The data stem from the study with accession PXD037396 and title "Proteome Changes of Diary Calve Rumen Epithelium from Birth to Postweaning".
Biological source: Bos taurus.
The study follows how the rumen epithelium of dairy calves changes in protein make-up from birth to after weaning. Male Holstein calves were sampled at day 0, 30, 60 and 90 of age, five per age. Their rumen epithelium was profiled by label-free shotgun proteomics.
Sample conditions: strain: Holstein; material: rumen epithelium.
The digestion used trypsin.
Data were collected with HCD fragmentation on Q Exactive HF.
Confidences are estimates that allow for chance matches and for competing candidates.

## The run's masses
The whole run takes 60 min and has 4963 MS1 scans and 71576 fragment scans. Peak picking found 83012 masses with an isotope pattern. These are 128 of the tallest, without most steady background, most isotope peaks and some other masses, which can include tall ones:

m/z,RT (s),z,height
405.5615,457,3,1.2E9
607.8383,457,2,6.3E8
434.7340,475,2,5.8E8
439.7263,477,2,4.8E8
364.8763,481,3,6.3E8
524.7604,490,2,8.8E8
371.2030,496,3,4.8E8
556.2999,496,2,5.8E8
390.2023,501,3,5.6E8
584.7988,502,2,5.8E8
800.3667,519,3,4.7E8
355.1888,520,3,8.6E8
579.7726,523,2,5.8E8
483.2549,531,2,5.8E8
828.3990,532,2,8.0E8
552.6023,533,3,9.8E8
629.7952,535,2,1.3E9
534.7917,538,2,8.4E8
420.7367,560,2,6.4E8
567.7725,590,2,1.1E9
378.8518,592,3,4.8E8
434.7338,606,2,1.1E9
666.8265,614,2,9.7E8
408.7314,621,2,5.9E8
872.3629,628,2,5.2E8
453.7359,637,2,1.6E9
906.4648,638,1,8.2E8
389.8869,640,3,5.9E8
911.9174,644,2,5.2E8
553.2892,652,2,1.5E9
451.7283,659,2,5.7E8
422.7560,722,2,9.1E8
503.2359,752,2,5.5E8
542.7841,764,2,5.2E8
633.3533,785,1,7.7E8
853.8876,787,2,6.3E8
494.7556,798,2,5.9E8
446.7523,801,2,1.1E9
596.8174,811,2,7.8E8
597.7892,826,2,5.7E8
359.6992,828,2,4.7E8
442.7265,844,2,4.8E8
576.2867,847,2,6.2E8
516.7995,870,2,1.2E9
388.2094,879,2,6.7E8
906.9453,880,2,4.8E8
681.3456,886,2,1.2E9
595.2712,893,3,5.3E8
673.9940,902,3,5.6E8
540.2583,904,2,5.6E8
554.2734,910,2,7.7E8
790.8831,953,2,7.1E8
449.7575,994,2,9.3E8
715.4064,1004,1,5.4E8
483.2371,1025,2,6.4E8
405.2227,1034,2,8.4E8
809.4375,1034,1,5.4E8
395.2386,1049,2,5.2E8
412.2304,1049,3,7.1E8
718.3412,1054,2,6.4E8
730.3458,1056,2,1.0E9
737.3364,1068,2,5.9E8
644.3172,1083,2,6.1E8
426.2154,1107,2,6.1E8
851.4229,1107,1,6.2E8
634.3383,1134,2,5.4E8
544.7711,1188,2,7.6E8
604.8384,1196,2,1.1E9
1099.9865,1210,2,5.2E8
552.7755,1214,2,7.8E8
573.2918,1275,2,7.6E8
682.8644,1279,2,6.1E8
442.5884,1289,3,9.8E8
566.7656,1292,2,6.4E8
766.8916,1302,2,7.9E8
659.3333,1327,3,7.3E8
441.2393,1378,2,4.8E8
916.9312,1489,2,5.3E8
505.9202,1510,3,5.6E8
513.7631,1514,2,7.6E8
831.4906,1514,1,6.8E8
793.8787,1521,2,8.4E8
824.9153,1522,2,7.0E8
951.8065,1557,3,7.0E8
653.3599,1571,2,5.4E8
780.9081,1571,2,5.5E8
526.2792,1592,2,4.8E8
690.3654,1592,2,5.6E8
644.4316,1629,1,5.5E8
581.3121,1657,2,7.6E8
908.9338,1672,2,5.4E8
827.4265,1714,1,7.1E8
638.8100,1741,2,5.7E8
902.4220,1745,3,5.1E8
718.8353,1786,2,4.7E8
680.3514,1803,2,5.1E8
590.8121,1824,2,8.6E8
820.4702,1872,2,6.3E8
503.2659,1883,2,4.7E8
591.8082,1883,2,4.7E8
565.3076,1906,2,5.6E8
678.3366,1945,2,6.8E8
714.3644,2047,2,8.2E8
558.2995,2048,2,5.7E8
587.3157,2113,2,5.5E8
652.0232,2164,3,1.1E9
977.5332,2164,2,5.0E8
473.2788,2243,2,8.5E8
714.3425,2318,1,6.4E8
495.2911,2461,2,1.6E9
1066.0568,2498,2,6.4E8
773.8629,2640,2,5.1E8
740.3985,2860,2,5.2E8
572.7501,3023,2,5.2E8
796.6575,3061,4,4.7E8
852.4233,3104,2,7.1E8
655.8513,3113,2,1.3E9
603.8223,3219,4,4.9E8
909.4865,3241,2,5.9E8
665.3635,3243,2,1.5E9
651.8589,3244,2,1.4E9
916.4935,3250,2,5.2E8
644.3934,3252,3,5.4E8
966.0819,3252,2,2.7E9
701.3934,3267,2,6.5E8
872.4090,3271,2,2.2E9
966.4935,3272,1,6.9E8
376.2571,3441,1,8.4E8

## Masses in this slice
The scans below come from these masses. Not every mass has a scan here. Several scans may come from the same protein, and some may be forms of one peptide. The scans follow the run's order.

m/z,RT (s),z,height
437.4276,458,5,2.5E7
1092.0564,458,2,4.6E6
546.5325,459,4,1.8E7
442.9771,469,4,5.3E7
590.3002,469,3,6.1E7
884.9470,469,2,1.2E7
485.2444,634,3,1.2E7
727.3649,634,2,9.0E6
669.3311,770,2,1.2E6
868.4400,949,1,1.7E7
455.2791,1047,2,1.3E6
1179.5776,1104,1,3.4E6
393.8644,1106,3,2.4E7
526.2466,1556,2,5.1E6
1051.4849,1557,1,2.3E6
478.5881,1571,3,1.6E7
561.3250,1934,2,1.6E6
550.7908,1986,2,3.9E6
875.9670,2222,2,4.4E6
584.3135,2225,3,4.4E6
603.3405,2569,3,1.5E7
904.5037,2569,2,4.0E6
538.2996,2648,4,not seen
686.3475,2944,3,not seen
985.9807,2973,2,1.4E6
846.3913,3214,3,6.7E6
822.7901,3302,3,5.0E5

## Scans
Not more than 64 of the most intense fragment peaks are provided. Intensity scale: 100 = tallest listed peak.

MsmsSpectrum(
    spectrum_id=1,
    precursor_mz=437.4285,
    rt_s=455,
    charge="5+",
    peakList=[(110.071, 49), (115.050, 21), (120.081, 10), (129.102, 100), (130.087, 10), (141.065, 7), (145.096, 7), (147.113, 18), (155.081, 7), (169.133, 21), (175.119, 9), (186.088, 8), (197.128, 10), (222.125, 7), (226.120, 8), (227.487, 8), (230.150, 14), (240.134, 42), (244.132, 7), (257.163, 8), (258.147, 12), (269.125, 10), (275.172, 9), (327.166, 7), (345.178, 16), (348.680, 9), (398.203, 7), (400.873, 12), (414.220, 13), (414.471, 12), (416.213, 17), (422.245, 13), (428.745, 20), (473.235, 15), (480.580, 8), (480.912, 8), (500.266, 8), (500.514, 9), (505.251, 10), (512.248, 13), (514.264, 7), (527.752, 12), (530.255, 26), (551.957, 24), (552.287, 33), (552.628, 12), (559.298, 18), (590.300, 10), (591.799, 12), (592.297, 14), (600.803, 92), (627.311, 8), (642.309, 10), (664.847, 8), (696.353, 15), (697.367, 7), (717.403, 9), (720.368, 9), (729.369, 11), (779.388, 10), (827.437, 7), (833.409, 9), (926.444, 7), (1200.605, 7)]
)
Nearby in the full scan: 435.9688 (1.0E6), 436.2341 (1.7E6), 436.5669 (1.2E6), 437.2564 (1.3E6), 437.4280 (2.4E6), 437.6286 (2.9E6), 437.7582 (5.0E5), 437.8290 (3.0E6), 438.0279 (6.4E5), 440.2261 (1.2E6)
Best candidate: GGATKDPVEKPGNVHHHFQK
Certainty: 99%
From: Serpin domain-containing protein (LOC519132, E1B8B5)
Annotated peaks:
immonium H 110.071
b2 115.050
immonium F 120.081
y1-H2O 129.102
y1-NH3 130.087
y1 147.113
internal PG 155.081
internal PV-CO 169.133
b3 186.088
internal PV 197.128
internal TK 230.150
y2-H2O 257.163
y2-NH3 258.147
b4-H2O 269.125
y2 275.172
internal TKD-H2O 327.166
internal TKD 345.178
y5²⁺ 348.680
b5-NH3 398.203
y10³⁺ 400.873
internal ATKD 416.213
y3 422.245
internal PGNVH 505.251
b6-H2O 512.248
b6 530.255
y14³⁺ 551.957
y9²⁺ 552.287
y4 559.298
y15³⁺ 590.300
y10-NH3²⁺ 592.297
y10²⁺ 600.803
b7 627.311
internal PGNVHH 642.309
y11²⁺ 664.847
y5 696.353
y12-H2O²⁺ 720.368
y12²⁺ 729.369
y14²⁺ 827.437
y6 833.409
y10 1200.605

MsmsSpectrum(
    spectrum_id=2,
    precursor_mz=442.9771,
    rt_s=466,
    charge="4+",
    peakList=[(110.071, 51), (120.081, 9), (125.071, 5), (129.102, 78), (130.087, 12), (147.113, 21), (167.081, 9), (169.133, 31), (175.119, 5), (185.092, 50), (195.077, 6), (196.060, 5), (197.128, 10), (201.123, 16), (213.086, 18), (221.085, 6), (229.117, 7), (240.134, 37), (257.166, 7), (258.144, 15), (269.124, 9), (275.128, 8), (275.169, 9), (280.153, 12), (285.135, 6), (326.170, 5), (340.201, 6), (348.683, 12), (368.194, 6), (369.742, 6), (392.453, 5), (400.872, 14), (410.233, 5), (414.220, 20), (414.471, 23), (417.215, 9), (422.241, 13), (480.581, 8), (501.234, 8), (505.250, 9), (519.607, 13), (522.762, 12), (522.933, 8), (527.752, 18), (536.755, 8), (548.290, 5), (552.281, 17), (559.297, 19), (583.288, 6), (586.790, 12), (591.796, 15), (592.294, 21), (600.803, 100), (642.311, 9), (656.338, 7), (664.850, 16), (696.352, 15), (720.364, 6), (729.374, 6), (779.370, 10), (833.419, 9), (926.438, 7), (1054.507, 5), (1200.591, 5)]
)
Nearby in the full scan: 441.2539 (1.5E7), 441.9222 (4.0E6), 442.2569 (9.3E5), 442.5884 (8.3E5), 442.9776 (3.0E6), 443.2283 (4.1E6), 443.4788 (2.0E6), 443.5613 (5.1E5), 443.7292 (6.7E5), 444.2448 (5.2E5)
Relative to scan 1, the neutral mass is about 414.23 Da lighter. Recurring here: that scan's y5²⁺, y6, y9²⁺, y10, y10²⁺, y10³⁺, y11²⁺ and y12²⁺. Shifted by that mass: that scan's b7 to 213.086 (b2 here).
Best candidate: DPVEKPGNVHHHFQK
Certainty: 99%
From: Serpin domain-containing protein (LOC519132, E1B8B5)
Annotated peaks:
immonium H 110.071
immonium F 120.081
y1-H2O 129.102
y1-NH3 130.087
y1 147.113
internal PV-CO 169.133
a2 185.092
b2-H2O 195.077
internal PV 197.128
internal VE-CO 201.123
b2 213.086
internal VE 229.117
y2-NH3 258.144
internal PGN 269.124
y2 275.169
y4²⁺ 280.153
internal HF 285.135
internal PVE 326.170
y5²⁺ 348.683
internal PGNV 368.194
y10³⁺ 400.872
y14⁴⁺ 414.220
y14⁴⁺ M+1 414.471
y6²⁺ 417.215
y3 422.241
internal PGNVH 505.250
y13³⁺ 519.607
y9²⁺ 552.281
y4 559.297
y10-NH3²⁺ 592.294
y10²⁺ 600.803
internal PGNVHH 642.311
y11-NH3²⁺ 656.338
y11²⁺ 664.850
y5 696.352
y12-H2O²⁺ 720.364
y12²⁺ 729.374
y6 833.419
y10 1200.591

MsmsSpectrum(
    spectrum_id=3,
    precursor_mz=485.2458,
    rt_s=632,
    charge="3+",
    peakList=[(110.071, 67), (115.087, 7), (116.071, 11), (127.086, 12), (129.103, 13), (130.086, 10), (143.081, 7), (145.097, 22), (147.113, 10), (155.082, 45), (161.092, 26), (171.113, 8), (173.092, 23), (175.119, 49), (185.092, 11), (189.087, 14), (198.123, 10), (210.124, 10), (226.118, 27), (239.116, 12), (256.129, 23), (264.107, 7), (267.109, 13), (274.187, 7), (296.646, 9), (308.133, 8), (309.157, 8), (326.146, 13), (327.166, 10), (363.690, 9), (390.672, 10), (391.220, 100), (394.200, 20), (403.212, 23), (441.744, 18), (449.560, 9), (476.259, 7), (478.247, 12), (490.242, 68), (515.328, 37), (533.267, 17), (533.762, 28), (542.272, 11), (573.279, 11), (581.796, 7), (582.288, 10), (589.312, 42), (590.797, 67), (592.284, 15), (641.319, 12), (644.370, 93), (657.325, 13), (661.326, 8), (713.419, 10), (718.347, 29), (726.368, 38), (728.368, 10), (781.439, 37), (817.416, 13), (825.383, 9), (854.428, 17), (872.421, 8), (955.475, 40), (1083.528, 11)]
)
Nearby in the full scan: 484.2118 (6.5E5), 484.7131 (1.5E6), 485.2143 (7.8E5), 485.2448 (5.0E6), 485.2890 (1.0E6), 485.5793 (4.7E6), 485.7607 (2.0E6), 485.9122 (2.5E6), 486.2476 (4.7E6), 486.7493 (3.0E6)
Best candidate: ATTPQTQHVSPMR
Certainty: 99%
From: Elongation factor 1-delta (EEF1D, A5D989)
Annotated peaks:
immonium H 110.071
a2 145.097
b2-H2O 155.082
b2 173.092
y1 175.119
internal SP 185.092
internal PQ-CO 198.123
internal PQ 226.118
b3-H2O 256.129
internal TPQ-H2O 309.157
internal TPQ 327.166
y6²⁺ 363.690
y10³⁺ 394.200
y3 403.212
y8²⁺ 478.247
y4 490.242
y9-H2O²⁺ 533.267
y9-NH3²⁺ 533.762
y9²⁺ 542.272
y10-H2O²⁺ 581.796
b6-H2O 582.288
y5 589.312
y10²⁺ 590.797
internal PQTQH 592.284
y11²⁺ 641.319
y6 726.368
y7 854.428
y8 955.475
y9 1083.528

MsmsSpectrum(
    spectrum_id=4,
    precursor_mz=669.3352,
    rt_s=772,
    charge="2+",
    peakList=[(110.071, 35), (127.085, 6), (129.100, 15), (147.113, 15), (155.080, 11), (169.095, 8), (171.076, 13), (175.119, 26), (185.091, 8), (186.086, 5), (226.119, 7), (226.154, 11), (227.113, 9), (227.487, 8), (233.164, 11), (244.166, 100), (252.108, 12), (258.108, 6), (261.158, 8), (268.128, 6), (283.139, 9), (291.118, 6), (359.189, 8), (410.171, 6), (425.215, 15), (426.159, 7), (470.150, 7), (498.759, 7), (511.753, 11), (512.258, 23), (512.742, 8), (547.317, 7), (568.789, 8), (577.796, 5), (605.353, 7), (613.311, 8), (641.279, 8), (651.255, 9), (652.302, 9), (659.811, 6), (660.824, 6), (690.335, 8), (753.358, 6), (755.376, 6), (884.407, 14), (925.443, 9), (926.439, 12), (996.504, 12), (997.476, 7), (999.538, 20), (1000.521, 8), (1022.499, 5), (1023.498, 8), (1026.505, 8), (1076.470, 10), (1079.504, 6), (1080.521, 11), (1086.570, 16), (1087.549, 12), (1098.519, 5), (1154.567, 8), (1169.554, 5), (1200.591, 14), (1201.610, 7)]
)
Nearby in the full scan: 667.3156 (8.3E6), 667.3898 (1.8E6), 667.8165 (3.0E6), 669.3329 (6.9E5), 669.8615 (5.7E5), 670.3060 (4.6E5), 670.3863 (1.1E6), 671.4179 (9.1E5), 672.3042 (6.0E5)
Best candidate: APATIMESHPQR
Certainty: 99%
From: non-specific serine/threonine protein kinase (MAST4, A0ABI0P3P6)
Annotated peaks:
immonium H 110.071
b2 169.095
y1 175.119
precursor-NH3²⁺ 660.824
y6 753.358
y7 884.407
y8 997.476
y9-H2O 1080.521
y9 1098.519
y10 1169.554

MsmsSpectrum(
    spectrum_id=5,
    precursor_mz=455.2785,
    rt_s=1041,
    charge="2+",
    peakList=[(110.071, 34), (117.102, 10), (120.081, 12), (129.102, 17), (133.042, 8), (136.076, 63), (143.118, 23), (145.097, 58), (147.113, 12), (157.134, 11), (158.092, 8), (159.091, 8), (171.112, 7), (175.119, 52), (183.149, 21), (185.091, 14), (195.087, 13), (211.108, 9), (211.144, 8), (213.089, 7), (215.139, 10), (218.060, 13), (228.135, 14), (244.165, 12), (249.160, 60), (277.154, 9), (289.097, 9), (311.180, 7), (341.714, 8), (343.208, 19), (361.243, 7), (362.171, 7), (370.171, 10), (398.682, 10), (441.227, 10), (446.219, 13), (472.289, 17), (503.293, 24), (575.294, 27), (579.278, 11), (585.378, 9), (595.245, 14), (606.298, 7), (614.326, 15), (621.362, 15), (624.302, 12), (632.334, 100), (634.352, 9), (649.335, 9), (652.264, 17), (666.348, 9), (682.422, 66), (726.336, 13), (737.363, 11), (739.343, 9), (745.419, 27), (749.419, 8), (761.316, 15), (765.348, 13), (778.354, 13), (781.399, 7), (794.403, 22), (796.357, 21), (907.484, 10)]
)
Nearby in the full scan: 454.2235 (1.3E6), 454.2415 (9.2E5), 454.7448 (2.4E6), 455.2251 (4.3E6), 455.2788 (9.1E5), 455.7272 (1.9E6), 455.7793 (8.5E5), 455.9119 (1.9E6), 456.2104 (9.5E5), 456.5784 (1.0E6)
Best candidate: VQPIVTPR
Certainty: 65%
From: Guanine deaminase (GDA, A0AAA9S969), if the peptide is right
Annotated peaks:
y1-NH3 158.092
y1 175.119
b2-NH3 211.108
b2 228.135
y6²⁺ 341.714
y4 472.289
y5 585.378
b6-NH3 621.362
y6 682.422

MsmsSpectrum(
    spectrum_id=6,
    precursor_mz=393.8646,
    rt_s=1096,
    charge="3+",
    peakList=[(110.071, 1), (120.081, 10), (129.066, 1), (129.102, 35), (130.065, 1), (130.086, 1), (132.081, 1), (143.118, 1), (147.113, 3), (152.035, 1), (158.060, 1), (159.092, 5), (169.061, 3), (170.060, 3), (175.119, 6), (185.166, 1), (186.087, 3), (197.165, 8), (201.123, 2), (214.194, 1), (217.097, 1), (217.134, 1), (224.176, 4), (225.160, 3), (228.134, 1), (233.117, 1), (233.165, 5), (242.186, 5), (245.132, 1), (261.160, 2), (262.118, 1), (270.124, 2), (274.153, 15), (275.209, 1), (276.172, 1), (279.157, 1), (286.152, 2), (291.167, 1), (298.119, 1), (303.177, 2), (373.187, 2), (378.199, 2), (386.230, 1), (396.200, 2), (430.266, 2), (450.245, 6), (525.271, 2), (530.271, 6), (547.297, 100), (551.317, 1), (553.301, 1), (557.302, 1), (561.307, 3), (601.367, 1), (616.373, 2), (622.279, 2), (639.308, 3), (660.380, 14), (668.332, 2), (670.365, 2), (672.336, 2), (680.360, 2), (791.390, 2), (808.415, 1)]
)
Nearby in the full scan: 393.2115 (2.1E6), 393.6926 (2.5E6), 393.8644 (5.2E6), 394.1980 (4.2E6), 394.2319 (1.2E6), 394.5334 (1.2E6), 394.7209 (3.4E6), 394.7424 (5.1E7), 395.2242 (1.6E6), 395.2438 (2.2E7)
Best candidate: GQWQEEFKK
Certainty: 90%
From: Serpin domain-containing protein (LOC519132, E1B8B5)
Annotated peaks:
immonium F 120.081
y1-H2O 129.102
y1-NH3 130.086
y1 147.113
immonium W 159.092
b2-NH3 169.061
b2 186.087
y2 275.209
y6-NH3²⁺ 396.200
y4 551.317
y5 680.360
y6-NH3 791.390
y6 808.415

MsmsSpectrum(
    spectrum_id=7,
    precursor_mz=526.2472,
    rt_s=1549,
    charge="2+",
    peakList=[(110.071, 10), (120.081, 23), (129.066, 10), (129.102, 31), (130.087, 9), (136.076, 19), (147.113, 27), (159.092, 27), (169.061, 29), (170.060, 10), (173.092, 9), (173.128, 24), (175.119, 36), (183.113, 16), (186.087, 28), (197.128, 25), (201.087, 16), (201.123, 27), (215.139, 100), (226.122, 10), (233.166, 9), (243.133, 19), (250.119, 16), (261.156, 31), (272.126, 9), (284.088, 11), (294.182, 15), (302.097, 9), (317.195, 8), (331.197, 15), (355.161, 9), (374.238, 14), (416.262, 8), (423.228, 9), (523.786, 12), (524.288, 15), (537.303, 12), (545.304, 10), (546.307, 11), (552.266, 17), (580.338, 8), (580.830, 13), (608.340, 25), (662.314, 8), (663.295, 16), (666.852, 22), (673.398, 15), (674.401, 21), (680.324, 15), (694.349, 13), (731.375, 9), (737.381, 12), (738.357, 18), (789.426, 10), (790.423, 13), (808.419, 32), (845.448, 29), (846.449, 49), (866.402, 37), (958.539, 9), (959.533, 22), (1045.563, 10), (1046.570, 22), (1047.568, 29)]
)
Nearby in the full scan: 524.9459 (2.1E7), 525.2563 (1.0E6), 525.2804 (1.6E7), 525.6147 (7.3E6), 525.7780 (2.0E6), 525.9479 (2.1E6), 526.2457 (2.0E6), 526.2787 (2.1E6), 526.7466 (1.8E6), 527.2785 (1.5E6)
Against scan 6, this peptide measures about 128.09 Da lighter. Shared peaks include scan 6's b2 and y1. Moved by the same mass: scan 6's y4 to 423.228 (y3 here), y5 to 552.266 (y4 here), y6 to 680.324 (y5 here).
Best candidate: GQWQEEFK
Certainty: 99%
From: Serpin domain-containing protein (LOC519132, E1B8B5)
Annotated peaks:
immonium F 120.081
y1-H2O 129.102
y1-NH3 130.087
y1 147.113
immonium W 159.092
b2-NH3 169.061
b2 186.087
y2 294.182
y3 423.228
y4 552.266
y5-H2O 662.314
y5-NH3 663.295
y5 680.324
y6 866.402
Probable co-eluting peptide: LEGDLSLGDKEVAAR (3+), giving y1 175.119, b2 243.133, y3 317.195, y4 416.262, y5 545.304, y6 673.398, y8 845.448, y10 1045.563

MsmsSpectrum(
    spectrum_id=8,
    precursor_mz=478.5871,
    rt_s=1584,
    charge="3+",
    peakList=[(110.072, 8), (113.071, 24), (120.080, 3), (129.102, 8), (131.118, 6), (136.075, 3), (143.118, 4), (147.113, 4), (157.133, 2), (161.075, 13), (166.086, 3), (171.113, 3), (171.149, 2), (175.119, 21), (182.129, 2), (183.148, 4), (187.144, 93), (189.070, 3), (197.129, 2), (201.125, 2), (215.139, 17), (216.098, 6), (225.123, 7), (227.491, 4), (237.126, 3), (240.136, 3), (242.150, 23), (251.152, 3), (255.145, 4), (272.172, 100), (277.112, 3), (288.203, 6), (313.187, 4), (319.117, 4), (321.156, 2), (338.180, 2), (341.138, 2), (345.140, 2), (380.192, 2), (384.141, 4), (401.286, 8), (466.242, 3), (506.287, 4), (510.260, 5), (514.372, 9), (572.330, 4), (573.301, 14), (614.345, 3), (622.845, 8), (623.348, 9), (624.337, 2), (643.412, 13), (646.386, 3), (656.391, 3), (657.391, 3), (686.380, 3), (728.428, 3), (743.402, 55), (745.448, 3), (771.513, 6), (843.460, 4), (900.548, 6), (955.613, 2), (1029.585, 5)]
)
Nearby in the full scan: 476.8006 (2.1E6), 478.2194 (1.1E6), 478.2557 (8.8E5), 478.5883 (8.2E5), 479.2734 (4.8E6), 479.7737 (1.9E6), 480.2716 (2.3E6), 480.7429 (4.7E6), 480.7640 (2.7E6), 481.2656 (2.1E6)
Best candidate: GMTNEEKEILIR picked at isotope +1
Certainty: 90%
From: Periostin (POSTN, D1Z308)
Annotated peaks:
a2 161.075
y1 175.119
b2 189.070
y2 288.203
y3 401.286
y8-H2O²⁺ 506.287
y4 514.372
y9²⁺ 572.330
y10²⁺ 622.845
y10²⁺ M+1 623.348
y5 643.412
y6 771.513
y7 900.548
y8 1029.585

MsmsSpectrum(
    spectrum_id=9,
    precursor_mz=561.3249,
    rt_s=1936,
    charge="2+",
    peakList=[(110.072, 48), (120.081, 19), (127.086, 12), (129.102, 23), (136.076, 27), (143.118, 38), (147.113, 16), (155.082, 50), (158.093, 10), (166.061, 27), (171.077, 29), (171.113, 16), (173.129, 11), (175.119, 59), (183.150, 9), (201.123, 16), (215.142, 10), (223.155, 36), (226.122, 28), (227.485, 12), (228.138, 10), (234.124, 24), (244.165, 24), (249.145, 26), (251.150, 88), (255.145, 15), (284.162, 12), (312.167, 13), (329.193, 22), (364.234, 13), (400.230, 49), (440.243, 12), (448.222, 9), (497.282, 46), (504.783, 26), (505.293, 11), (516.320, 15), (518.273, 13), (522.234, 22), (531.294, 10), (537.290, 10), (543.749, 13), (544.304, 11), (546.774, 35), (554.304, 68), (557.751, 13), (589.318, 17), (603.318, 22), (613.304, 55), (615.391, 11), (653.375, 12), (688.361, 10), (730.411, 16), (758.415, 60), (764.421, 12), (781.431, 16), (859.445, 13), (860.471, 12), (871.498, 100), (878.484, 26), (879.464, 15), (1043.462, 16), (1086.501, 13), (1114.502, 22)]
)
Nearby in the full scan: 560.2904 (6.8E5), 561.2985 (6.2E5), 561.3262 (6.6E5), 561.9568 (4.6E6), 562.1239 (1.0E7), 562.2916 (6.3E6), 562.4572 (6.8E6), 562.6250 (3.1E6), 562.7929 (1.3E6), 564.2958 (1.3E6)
Best candidate: LHINIENLR
Certainty: 99%
From: Sarcolemmal membrane-associated protein (SLMAP, E1BMC6)
Annotated peaks:
immonium H 110.072
y1-NH3 158.093
y1 175.119
a2 223.155
b2 251.150
b3 364.234
y8²⁺ 504.783
y4 531.294
y6 758.415
y7 871.498

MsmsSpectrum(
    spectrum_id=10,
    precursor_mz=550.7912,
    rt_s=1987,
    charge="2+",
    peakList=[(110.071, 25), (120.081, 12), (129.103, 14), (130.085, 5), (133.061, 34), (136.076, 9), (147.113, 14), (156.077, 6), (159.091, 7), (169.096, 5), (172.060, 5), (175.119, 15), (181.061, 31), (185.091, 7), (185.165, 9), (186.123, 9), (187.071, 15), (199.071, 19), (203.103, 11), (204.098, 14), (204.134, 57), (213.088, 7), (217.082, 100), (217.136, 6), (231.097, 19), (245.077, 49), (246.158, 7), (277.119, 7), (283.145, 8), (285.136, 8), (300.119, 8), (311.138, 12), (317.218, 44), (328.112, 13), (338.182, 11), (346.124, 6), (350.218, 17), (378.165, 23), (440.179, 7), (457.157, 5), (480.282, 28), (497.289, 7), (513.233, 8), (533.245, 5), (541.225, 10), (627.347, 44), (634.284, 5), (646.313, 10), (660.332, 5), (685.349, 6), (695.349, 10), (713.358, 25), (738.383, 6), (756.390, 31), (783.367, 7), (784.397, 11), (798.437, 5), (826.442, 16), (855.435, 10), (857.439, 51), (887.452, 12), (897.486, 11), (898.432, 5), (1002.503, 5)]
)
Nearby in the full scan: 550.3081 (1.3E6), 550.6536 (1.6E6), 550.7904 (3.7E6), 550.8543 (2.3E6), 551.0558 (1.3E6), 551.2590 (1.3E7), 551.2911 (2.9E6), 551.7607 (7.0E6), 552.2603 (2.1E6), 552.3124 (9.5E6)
Best candidate: VLHFSEIAAN
Certainty: 99%
From: Serpin domain-containing protein (LOC519132, E1B8B5)
Annotated peaks:
immonium H 110.071
immonium F 120.081
y1 133.061
a2 185.165
y2-NH3 187.071
y2 204.098
b3 350.218
b4 497.289
b6-H2O 695.349
b6 713.358
b7 826.442
b8 897.486

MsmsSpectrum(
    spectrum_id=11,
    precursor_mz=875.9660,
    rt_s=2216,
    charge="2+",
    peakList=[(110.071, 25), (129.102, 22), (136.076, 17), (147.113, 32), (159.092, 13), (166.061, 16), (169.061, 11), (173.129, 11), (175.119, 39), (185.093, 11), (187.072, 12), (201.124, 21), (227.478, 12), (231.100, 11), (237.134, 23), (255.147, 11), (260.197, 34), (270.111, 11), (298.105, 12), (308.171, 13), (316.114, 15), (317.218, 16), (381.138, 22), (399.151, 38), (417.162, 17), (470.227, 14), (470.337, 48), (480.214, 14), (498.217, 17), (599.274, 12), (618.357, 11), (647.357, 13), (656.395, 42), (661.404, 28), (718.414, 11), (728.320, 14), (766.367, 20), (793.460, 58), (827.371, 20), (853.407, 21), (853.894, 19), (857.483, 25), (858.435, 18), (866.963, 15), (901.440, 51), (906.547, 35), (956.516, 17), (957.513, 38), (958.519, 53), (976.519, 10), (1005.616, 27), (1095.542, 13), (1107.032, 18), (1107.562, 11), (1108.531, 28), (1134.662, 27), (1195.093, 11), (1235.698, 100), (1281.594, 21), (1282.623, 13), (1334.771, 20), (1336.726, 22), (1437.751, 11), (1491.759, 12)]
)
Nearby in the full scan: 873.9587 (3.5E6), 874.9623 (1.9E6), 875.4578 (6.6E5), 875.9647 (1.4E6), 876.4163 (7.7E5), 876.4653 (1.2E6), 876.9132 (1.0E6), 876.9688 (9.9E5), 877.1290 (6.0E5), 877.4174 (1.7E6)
Best candidate: EGETVTEVIHGEPIIK
Certainty: 99%
From: Periostin (POSTN, D1Z308)
Annotated peaks:
immonium H 110.071
y1-H2O 129.102
y1 147.113
b2-H2O 169.061
internal TV-CO 173.129
b2 187.072
internal TV 201.124
internal ET 231.100
y2 260.197
b3-H2O 298.105
internal IHG 308.171
b3 316.114
b4-H2O 399.151
b4 417.162
y4 470.337
b5-H2O 498.217
b6-H2O 599.274
y11²⁺ 618.357
y6 656.395
y13²⁺ 718.414
b7-H2O 728.320
y7 793.460
b8-H2O 827.371
precursor-H2O²⁺ 866.963
y8 906.547
y9 1005.616
b10 1095.542
y10 1134.662
y11 1235.698
b12 1281.594
y12 1334.771
b14 1491.759

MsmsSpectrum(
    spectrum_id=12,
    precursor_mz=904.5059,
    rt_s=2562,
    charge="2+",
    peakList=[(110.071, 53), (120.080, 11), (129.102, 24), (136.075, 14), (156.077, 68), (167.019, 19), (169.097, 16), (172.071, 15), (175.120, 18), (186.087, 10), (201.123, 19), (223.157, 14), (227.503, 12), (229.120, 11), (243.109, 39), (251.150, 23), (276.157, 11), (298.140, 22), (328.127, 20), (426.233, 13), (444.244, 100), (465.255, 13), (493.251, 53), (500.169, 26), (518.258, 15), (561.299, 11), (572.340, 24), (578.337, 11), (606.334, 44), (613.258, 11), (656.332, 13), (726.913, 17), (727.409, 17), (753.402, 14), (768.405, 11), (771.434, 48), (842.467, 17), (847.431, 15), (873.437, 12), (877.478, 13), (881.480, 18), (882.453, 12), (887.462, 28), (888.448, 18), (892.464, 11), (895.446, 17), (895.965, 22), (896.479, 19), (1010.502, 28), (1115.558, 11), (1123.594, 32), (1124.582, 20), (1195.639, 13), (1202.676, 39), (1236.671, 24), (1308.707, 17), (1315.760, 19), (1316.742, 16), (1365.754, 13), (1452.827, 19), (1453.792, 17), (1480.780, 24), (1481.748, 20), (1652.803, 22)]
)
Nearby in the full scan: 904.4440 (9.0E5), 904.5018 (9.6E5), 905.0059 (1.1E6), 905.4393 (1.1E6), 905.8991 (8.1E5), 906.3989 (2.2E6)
Best candidate: NGAIHIFQEIIKPAEK
Certainty: 99%
From: Periostin (POSTN, D1Z308)
Annotated peaks:
immonium H 110.071
immonium F 120.080
y1-H2O 129.102
internal PA 169.097
b2 172.071
internal IH-CO 223.157
b3 243.109
internal IH 251.150
y2 276.157
internal PAE 298.140
y4-H2O 426.233
y4 444.244
a5 465.255
b5 493.251
internal IFQE 518.258
y5 572.340
a6 578.337
b6 606.334
y12²⁺ 726.913
y12²⁺ M+1 727.409
b7 753.402
b9 1010.502
b10 1123.594
y10 1202.676
b11 1236.671
y11 1315.760
y12 1452.827
Probable co-eluting peptide: DIAEARPELSLLGDGDH (2+), giving y1 156.077, b2 229.120, y3 328.127, y5 500.169, y6 613.258, b6 656.332, b12 1308.707, b16 1652.803

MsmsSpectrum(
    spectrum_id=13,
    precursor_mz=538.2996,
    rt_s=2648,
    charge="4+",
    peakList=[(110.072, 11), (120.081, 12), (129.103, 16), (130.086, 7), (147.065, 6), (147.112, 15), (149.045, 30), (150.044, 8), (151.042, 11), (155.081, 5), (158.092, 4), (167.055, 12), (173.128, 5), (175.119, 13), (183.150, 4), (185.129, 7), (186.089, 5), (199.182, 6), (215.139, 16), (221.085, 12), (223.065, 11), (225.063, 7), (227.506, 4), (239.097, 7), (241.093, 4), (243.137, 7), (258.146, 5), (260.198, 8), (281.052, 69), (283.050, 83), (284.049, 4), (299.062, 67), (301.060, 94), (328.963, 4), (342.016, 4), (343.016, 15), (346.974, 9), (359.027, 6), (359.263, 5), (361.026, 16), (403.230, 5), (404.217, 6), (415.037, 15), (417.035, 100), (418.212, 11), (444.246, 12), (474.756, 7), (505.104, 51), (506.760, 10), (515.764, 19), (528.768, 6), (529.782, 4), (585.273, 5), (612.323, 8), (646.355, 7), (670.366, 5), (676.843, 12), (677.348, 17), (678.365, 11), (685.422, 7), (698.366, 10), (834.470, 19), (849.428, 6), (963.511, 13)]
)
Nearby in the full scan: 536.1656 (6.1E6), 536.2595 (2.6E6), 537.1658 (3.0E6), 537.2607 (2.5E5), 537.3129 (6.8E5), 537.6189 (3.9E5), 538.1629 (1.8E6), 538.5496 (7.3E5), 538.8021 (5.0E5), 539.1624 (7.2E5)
Best candidate: QGRN[Deamidated]GAIHIFQEIIKPAEK
Certainty: 85%
From: Periostin (POSTN, D1Z308)
Annotated peaks:
immonium H 110.072
immonium F 120.081
y1-H2O 129.103
y1-NH3 130.086
y1 147.112
a2 158.092
b2 186.089
y2-H2O 258.146
b8²⁺ 418.212
y4 444.246
b9²⁺ 474.756
b6 585.273
b11²⁺ 612.323
a7 670.366
b12²⁺ 676.843
b12²⁺ M+1 677.348
y6 685.422
b7 698.366

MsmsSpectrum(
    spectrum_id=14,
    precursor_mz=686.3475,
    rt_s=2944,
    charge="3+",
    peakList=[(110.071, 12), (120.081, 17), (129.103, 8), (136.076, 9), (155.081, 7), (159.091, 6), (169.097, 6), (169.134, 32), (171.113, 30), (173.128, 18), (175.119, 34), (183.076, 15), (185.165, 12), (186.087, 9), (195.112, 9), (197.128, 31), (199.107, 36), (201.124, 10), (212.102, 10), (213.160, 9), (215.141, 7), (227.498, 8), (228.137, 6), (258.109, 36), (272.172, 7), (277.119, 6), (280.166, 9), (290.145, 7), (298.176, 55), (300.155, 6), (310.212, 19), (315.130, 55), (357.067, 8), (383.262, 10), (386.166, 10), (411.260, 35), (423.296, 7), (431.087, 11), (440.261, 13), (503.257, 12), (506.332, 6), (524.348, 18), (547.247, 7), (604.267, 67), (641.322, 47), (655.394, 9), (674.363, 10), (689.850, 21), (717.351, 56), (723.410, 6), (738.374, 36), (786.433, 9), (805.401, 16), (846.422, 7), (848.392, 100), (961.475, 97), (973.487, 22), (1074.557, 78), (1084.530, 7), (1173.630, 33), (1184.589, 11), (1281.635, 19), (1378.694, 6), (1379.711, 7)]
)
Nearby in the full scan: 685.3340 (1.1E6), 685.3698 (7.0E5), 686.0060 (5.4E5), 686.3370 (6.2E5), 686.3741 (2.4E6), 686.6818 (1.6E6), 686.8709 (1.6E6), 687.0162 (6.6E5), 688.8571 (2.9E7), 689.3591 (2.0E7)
Best candidate: [Acetyl]-SAGGAPVPPPPNPAMSFPAPR
Certainty: 99%
From: Protein MAL2 (MAL2, A2VE13)
Annotated peaks:
immonium F 120.081
y1 175.119
b2-H2O 183.076
internal AGG 186.087
b3 258.109
y2 272.172
b4 315.130
b5 386.166
y4 440.261
internal PPPPN 503.257
y12²⁺ 641.322
y6 674.363
y13²⁺ 689.850
y14²⁺ 738.374
y7 805.401
y9 973.487
b12 1084.530
y11 1184.589
y12 1281.635
y13 1378.694
Probable co-eluting peptide: TPVLLMLGQEDR (2+), giving b2 199.107, y2 290.145, b3 298.176, b4 411.260, y4 547.247, y5 604.267, y6 717.351, y7 848.392, y8 961.475, y9 1074.557, y10 1173.630

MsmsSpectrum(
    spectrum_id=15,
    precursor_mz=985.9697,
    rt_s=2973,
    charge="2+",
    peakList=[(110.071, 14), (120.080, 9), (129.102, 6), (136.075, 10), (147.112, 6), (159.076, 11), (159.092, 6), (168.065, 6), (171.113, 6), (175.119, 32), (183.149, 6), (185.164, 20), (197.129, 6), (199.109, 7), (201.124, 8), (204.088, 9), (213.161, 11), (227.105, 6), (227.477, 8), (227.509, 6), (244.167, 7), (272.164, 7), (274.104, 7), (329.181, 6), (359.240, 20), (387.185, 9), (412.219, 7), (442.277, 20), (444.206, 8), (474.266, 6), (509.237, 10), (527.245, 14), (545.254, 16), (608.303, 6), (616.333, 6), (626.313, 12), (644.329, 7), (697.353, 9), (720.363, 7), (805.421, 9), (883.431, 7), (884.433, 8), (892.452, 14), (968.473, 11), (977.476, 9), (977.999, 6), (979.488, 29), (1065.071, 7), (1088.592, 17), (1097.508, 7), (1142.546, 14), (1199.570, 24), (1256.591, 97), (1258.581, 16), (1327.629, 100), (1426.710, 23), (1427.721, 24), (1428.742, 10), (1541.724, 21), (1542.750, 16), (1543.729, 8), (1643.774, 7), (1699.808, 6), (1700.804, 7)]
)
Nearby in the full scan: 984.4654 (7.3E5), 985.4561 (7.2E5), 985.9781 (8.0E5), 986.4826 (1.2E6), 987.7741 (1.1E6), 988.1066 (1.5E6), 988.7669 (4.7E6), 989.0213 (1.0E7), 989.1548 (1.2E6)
Best candidate: TGLGTDVAGGYSSSMLDAIR
Certainty: 90%
From: Guanine deaminase (GDA, A0AAA9S969)
Annotated peaks:
immonium Y 136.075
b2 159.076
internal GL 171.113
y1 175.119
a3 244.167
internal GTD 274.104
b4 329.181
y3 359.240
internal LGTD 387.185
b5-H2O 412.219
y4 474.266
b6-H2O 527.245
b6 545.254
a7 616.333
b7-H2O 626.313
b7 644.329
b8-H2O 697.353
y7 805.421
y8 892.452
y9 979.488
y10 1142.546
y11 1199.570
y12 1256.591
y13 1327.629
y14 1426.710
y14 M+1 1427.721
y15 1541.724
y17 1699.808
y17 M+1 1700.804

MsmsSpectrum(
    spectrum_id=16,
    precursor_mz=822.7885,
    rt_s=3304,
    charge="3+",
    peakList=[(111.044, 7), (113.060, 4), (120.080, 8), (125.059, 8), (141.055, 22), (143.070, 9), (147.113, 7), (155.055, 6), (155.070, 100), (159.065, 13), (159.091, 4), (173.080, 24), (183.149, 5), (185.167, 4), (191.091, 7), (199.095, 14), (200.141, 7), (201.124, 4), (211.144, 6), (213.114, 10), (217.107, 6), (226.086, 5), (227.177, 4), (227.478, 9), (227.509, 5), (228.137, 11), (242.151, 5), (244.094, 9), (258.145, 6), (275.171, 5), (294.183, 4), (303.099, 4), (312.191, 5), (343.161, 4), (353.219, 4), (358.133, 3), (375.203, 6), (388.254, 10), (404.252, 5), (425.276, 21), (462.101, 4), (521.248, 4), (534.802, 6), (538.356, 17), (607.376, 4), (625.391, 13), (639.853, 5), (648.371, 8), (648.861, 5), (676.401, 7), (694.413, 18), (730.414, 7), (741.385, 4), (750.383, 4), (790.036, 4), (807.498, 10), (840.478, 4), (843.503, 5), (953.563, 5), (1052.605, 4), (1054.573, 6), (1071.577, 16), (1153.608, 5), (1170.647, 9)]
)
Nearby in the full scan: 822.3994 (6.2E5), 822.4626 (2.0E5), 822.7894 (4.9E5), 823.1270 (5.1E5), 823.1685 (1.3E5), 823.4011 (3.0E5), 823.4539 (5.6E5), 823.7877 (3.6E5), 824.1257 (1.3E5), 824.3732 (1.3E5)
Best candidate: NLFPQNSLNSSVLVLVNAVYFK
Certainty: 90%
From: Serpin domain-containing protein (LOC519132, E1B8B5)
Annotated peaks:
immonium F 120.080
y1 147.113
a2 200.141
b2 228.137
y2 294.183
b3 375.203
y12²⁺ 676.401
y6 741.385
y8 953.563
y9 1052.605

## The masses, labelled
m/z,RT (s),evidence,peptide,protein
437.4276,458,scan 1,GGATKDPVEKPGNVHHHFQK,Serpin domain-containing protein (E1B8B5)
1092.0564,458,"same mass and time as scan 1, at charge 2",GGATKDPVEKPGNVHHHFQK,Serpin domain-containing protein (E1B8B5)
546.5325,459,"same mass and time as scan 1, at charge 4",GGATKDPVEKPGNVHHHFQK,Serpin domain-containing protein (E1B8B5)
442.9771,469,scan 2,DPVEKPGNVHHHFQK,Serpin domain-containing protein (E1B8B5)
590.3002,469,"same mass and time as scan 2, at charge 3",DPVEKPGNVHHHFQK,Serpin domain-containing protein (E1B8B5)
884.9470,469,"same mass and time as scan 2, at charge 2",DPVEKPGNVHHHFQK,Serpin domain-containing protein (E1B8B5)
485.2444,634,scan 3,ATTPQTQHVSPMR,EEF1D
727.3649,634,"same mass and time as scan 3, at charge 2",ATTPQTQHVSPMR,EEF1D
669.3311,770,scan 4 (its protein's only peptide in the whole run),APATIMESHPQR,MAST4 (rests on one peptide)
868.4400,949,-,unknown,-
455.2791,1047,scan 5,VQPIVTPR (uncertain),"GDA, if the peptide is right"
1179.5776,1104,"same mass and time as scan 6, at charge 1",GQWQEEFKK,Serpin domain-containing protein (E1B8B5)
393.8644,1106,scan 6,GQWQEEFKK,Serpin domain-containing protein (E1B8B5)
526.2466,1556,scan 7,GQWQEEFK,Serpin domain-containing protein (E1B8B5)
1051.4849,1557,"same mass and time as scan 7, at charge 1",GQWQEEFK,Serpin domain-containing protein (E1B8B5)
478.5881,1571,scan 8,GMTNEEKEILIR picked at isotope +1,POSTN
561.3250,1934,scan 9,LHINIENLR,SLMAP
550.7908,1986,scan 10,VLHFSEIAAN,Serpin domain-containing protein (E1B8B5)
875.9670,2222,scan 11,EGETVTEVIHGEPIIK,POSTN
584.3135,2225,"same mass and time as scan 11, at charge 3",EGETVTEVIHGEPIIK,POSTN
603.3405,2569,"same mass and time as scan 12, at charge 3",NGAIHIFQEIIKPAEK,POSTN
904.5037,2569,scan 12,NGAIHIFQEIIKPAEK,POSTN
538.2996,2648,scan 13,QGRN[Deamidated]GAIHIFQEIIKPAEK,POSTN
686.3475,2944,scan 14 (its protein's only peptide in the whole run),[Acetyl]-SAGGAPVPPPPNPAMSFPAPR,MAL2 (rests on one peptide)
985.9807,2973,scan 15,TGLGTDVAGGYSSSMLDAIR,GDA
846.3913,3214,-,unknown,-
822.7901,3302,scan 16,NLFPQNSLNSSVLVLVNAVYFK,Serpin domain-containing protein (E1B8B5)

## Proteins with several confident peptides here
- Scans 1, 2, 6, 7, 10 and 16: 6 peptides of Serpin domain-containing protein (LOC519132, E1B8B5). These scans cover residues 56-65, 68-87 and 161-191 of its 389 residues.
- Scans 8, 11, 12 and 13: 4 peptides of Periostin (POSTN, D1Z308). These scans cover residues 479-497, 543-554 and 716-731 of its 836 residues.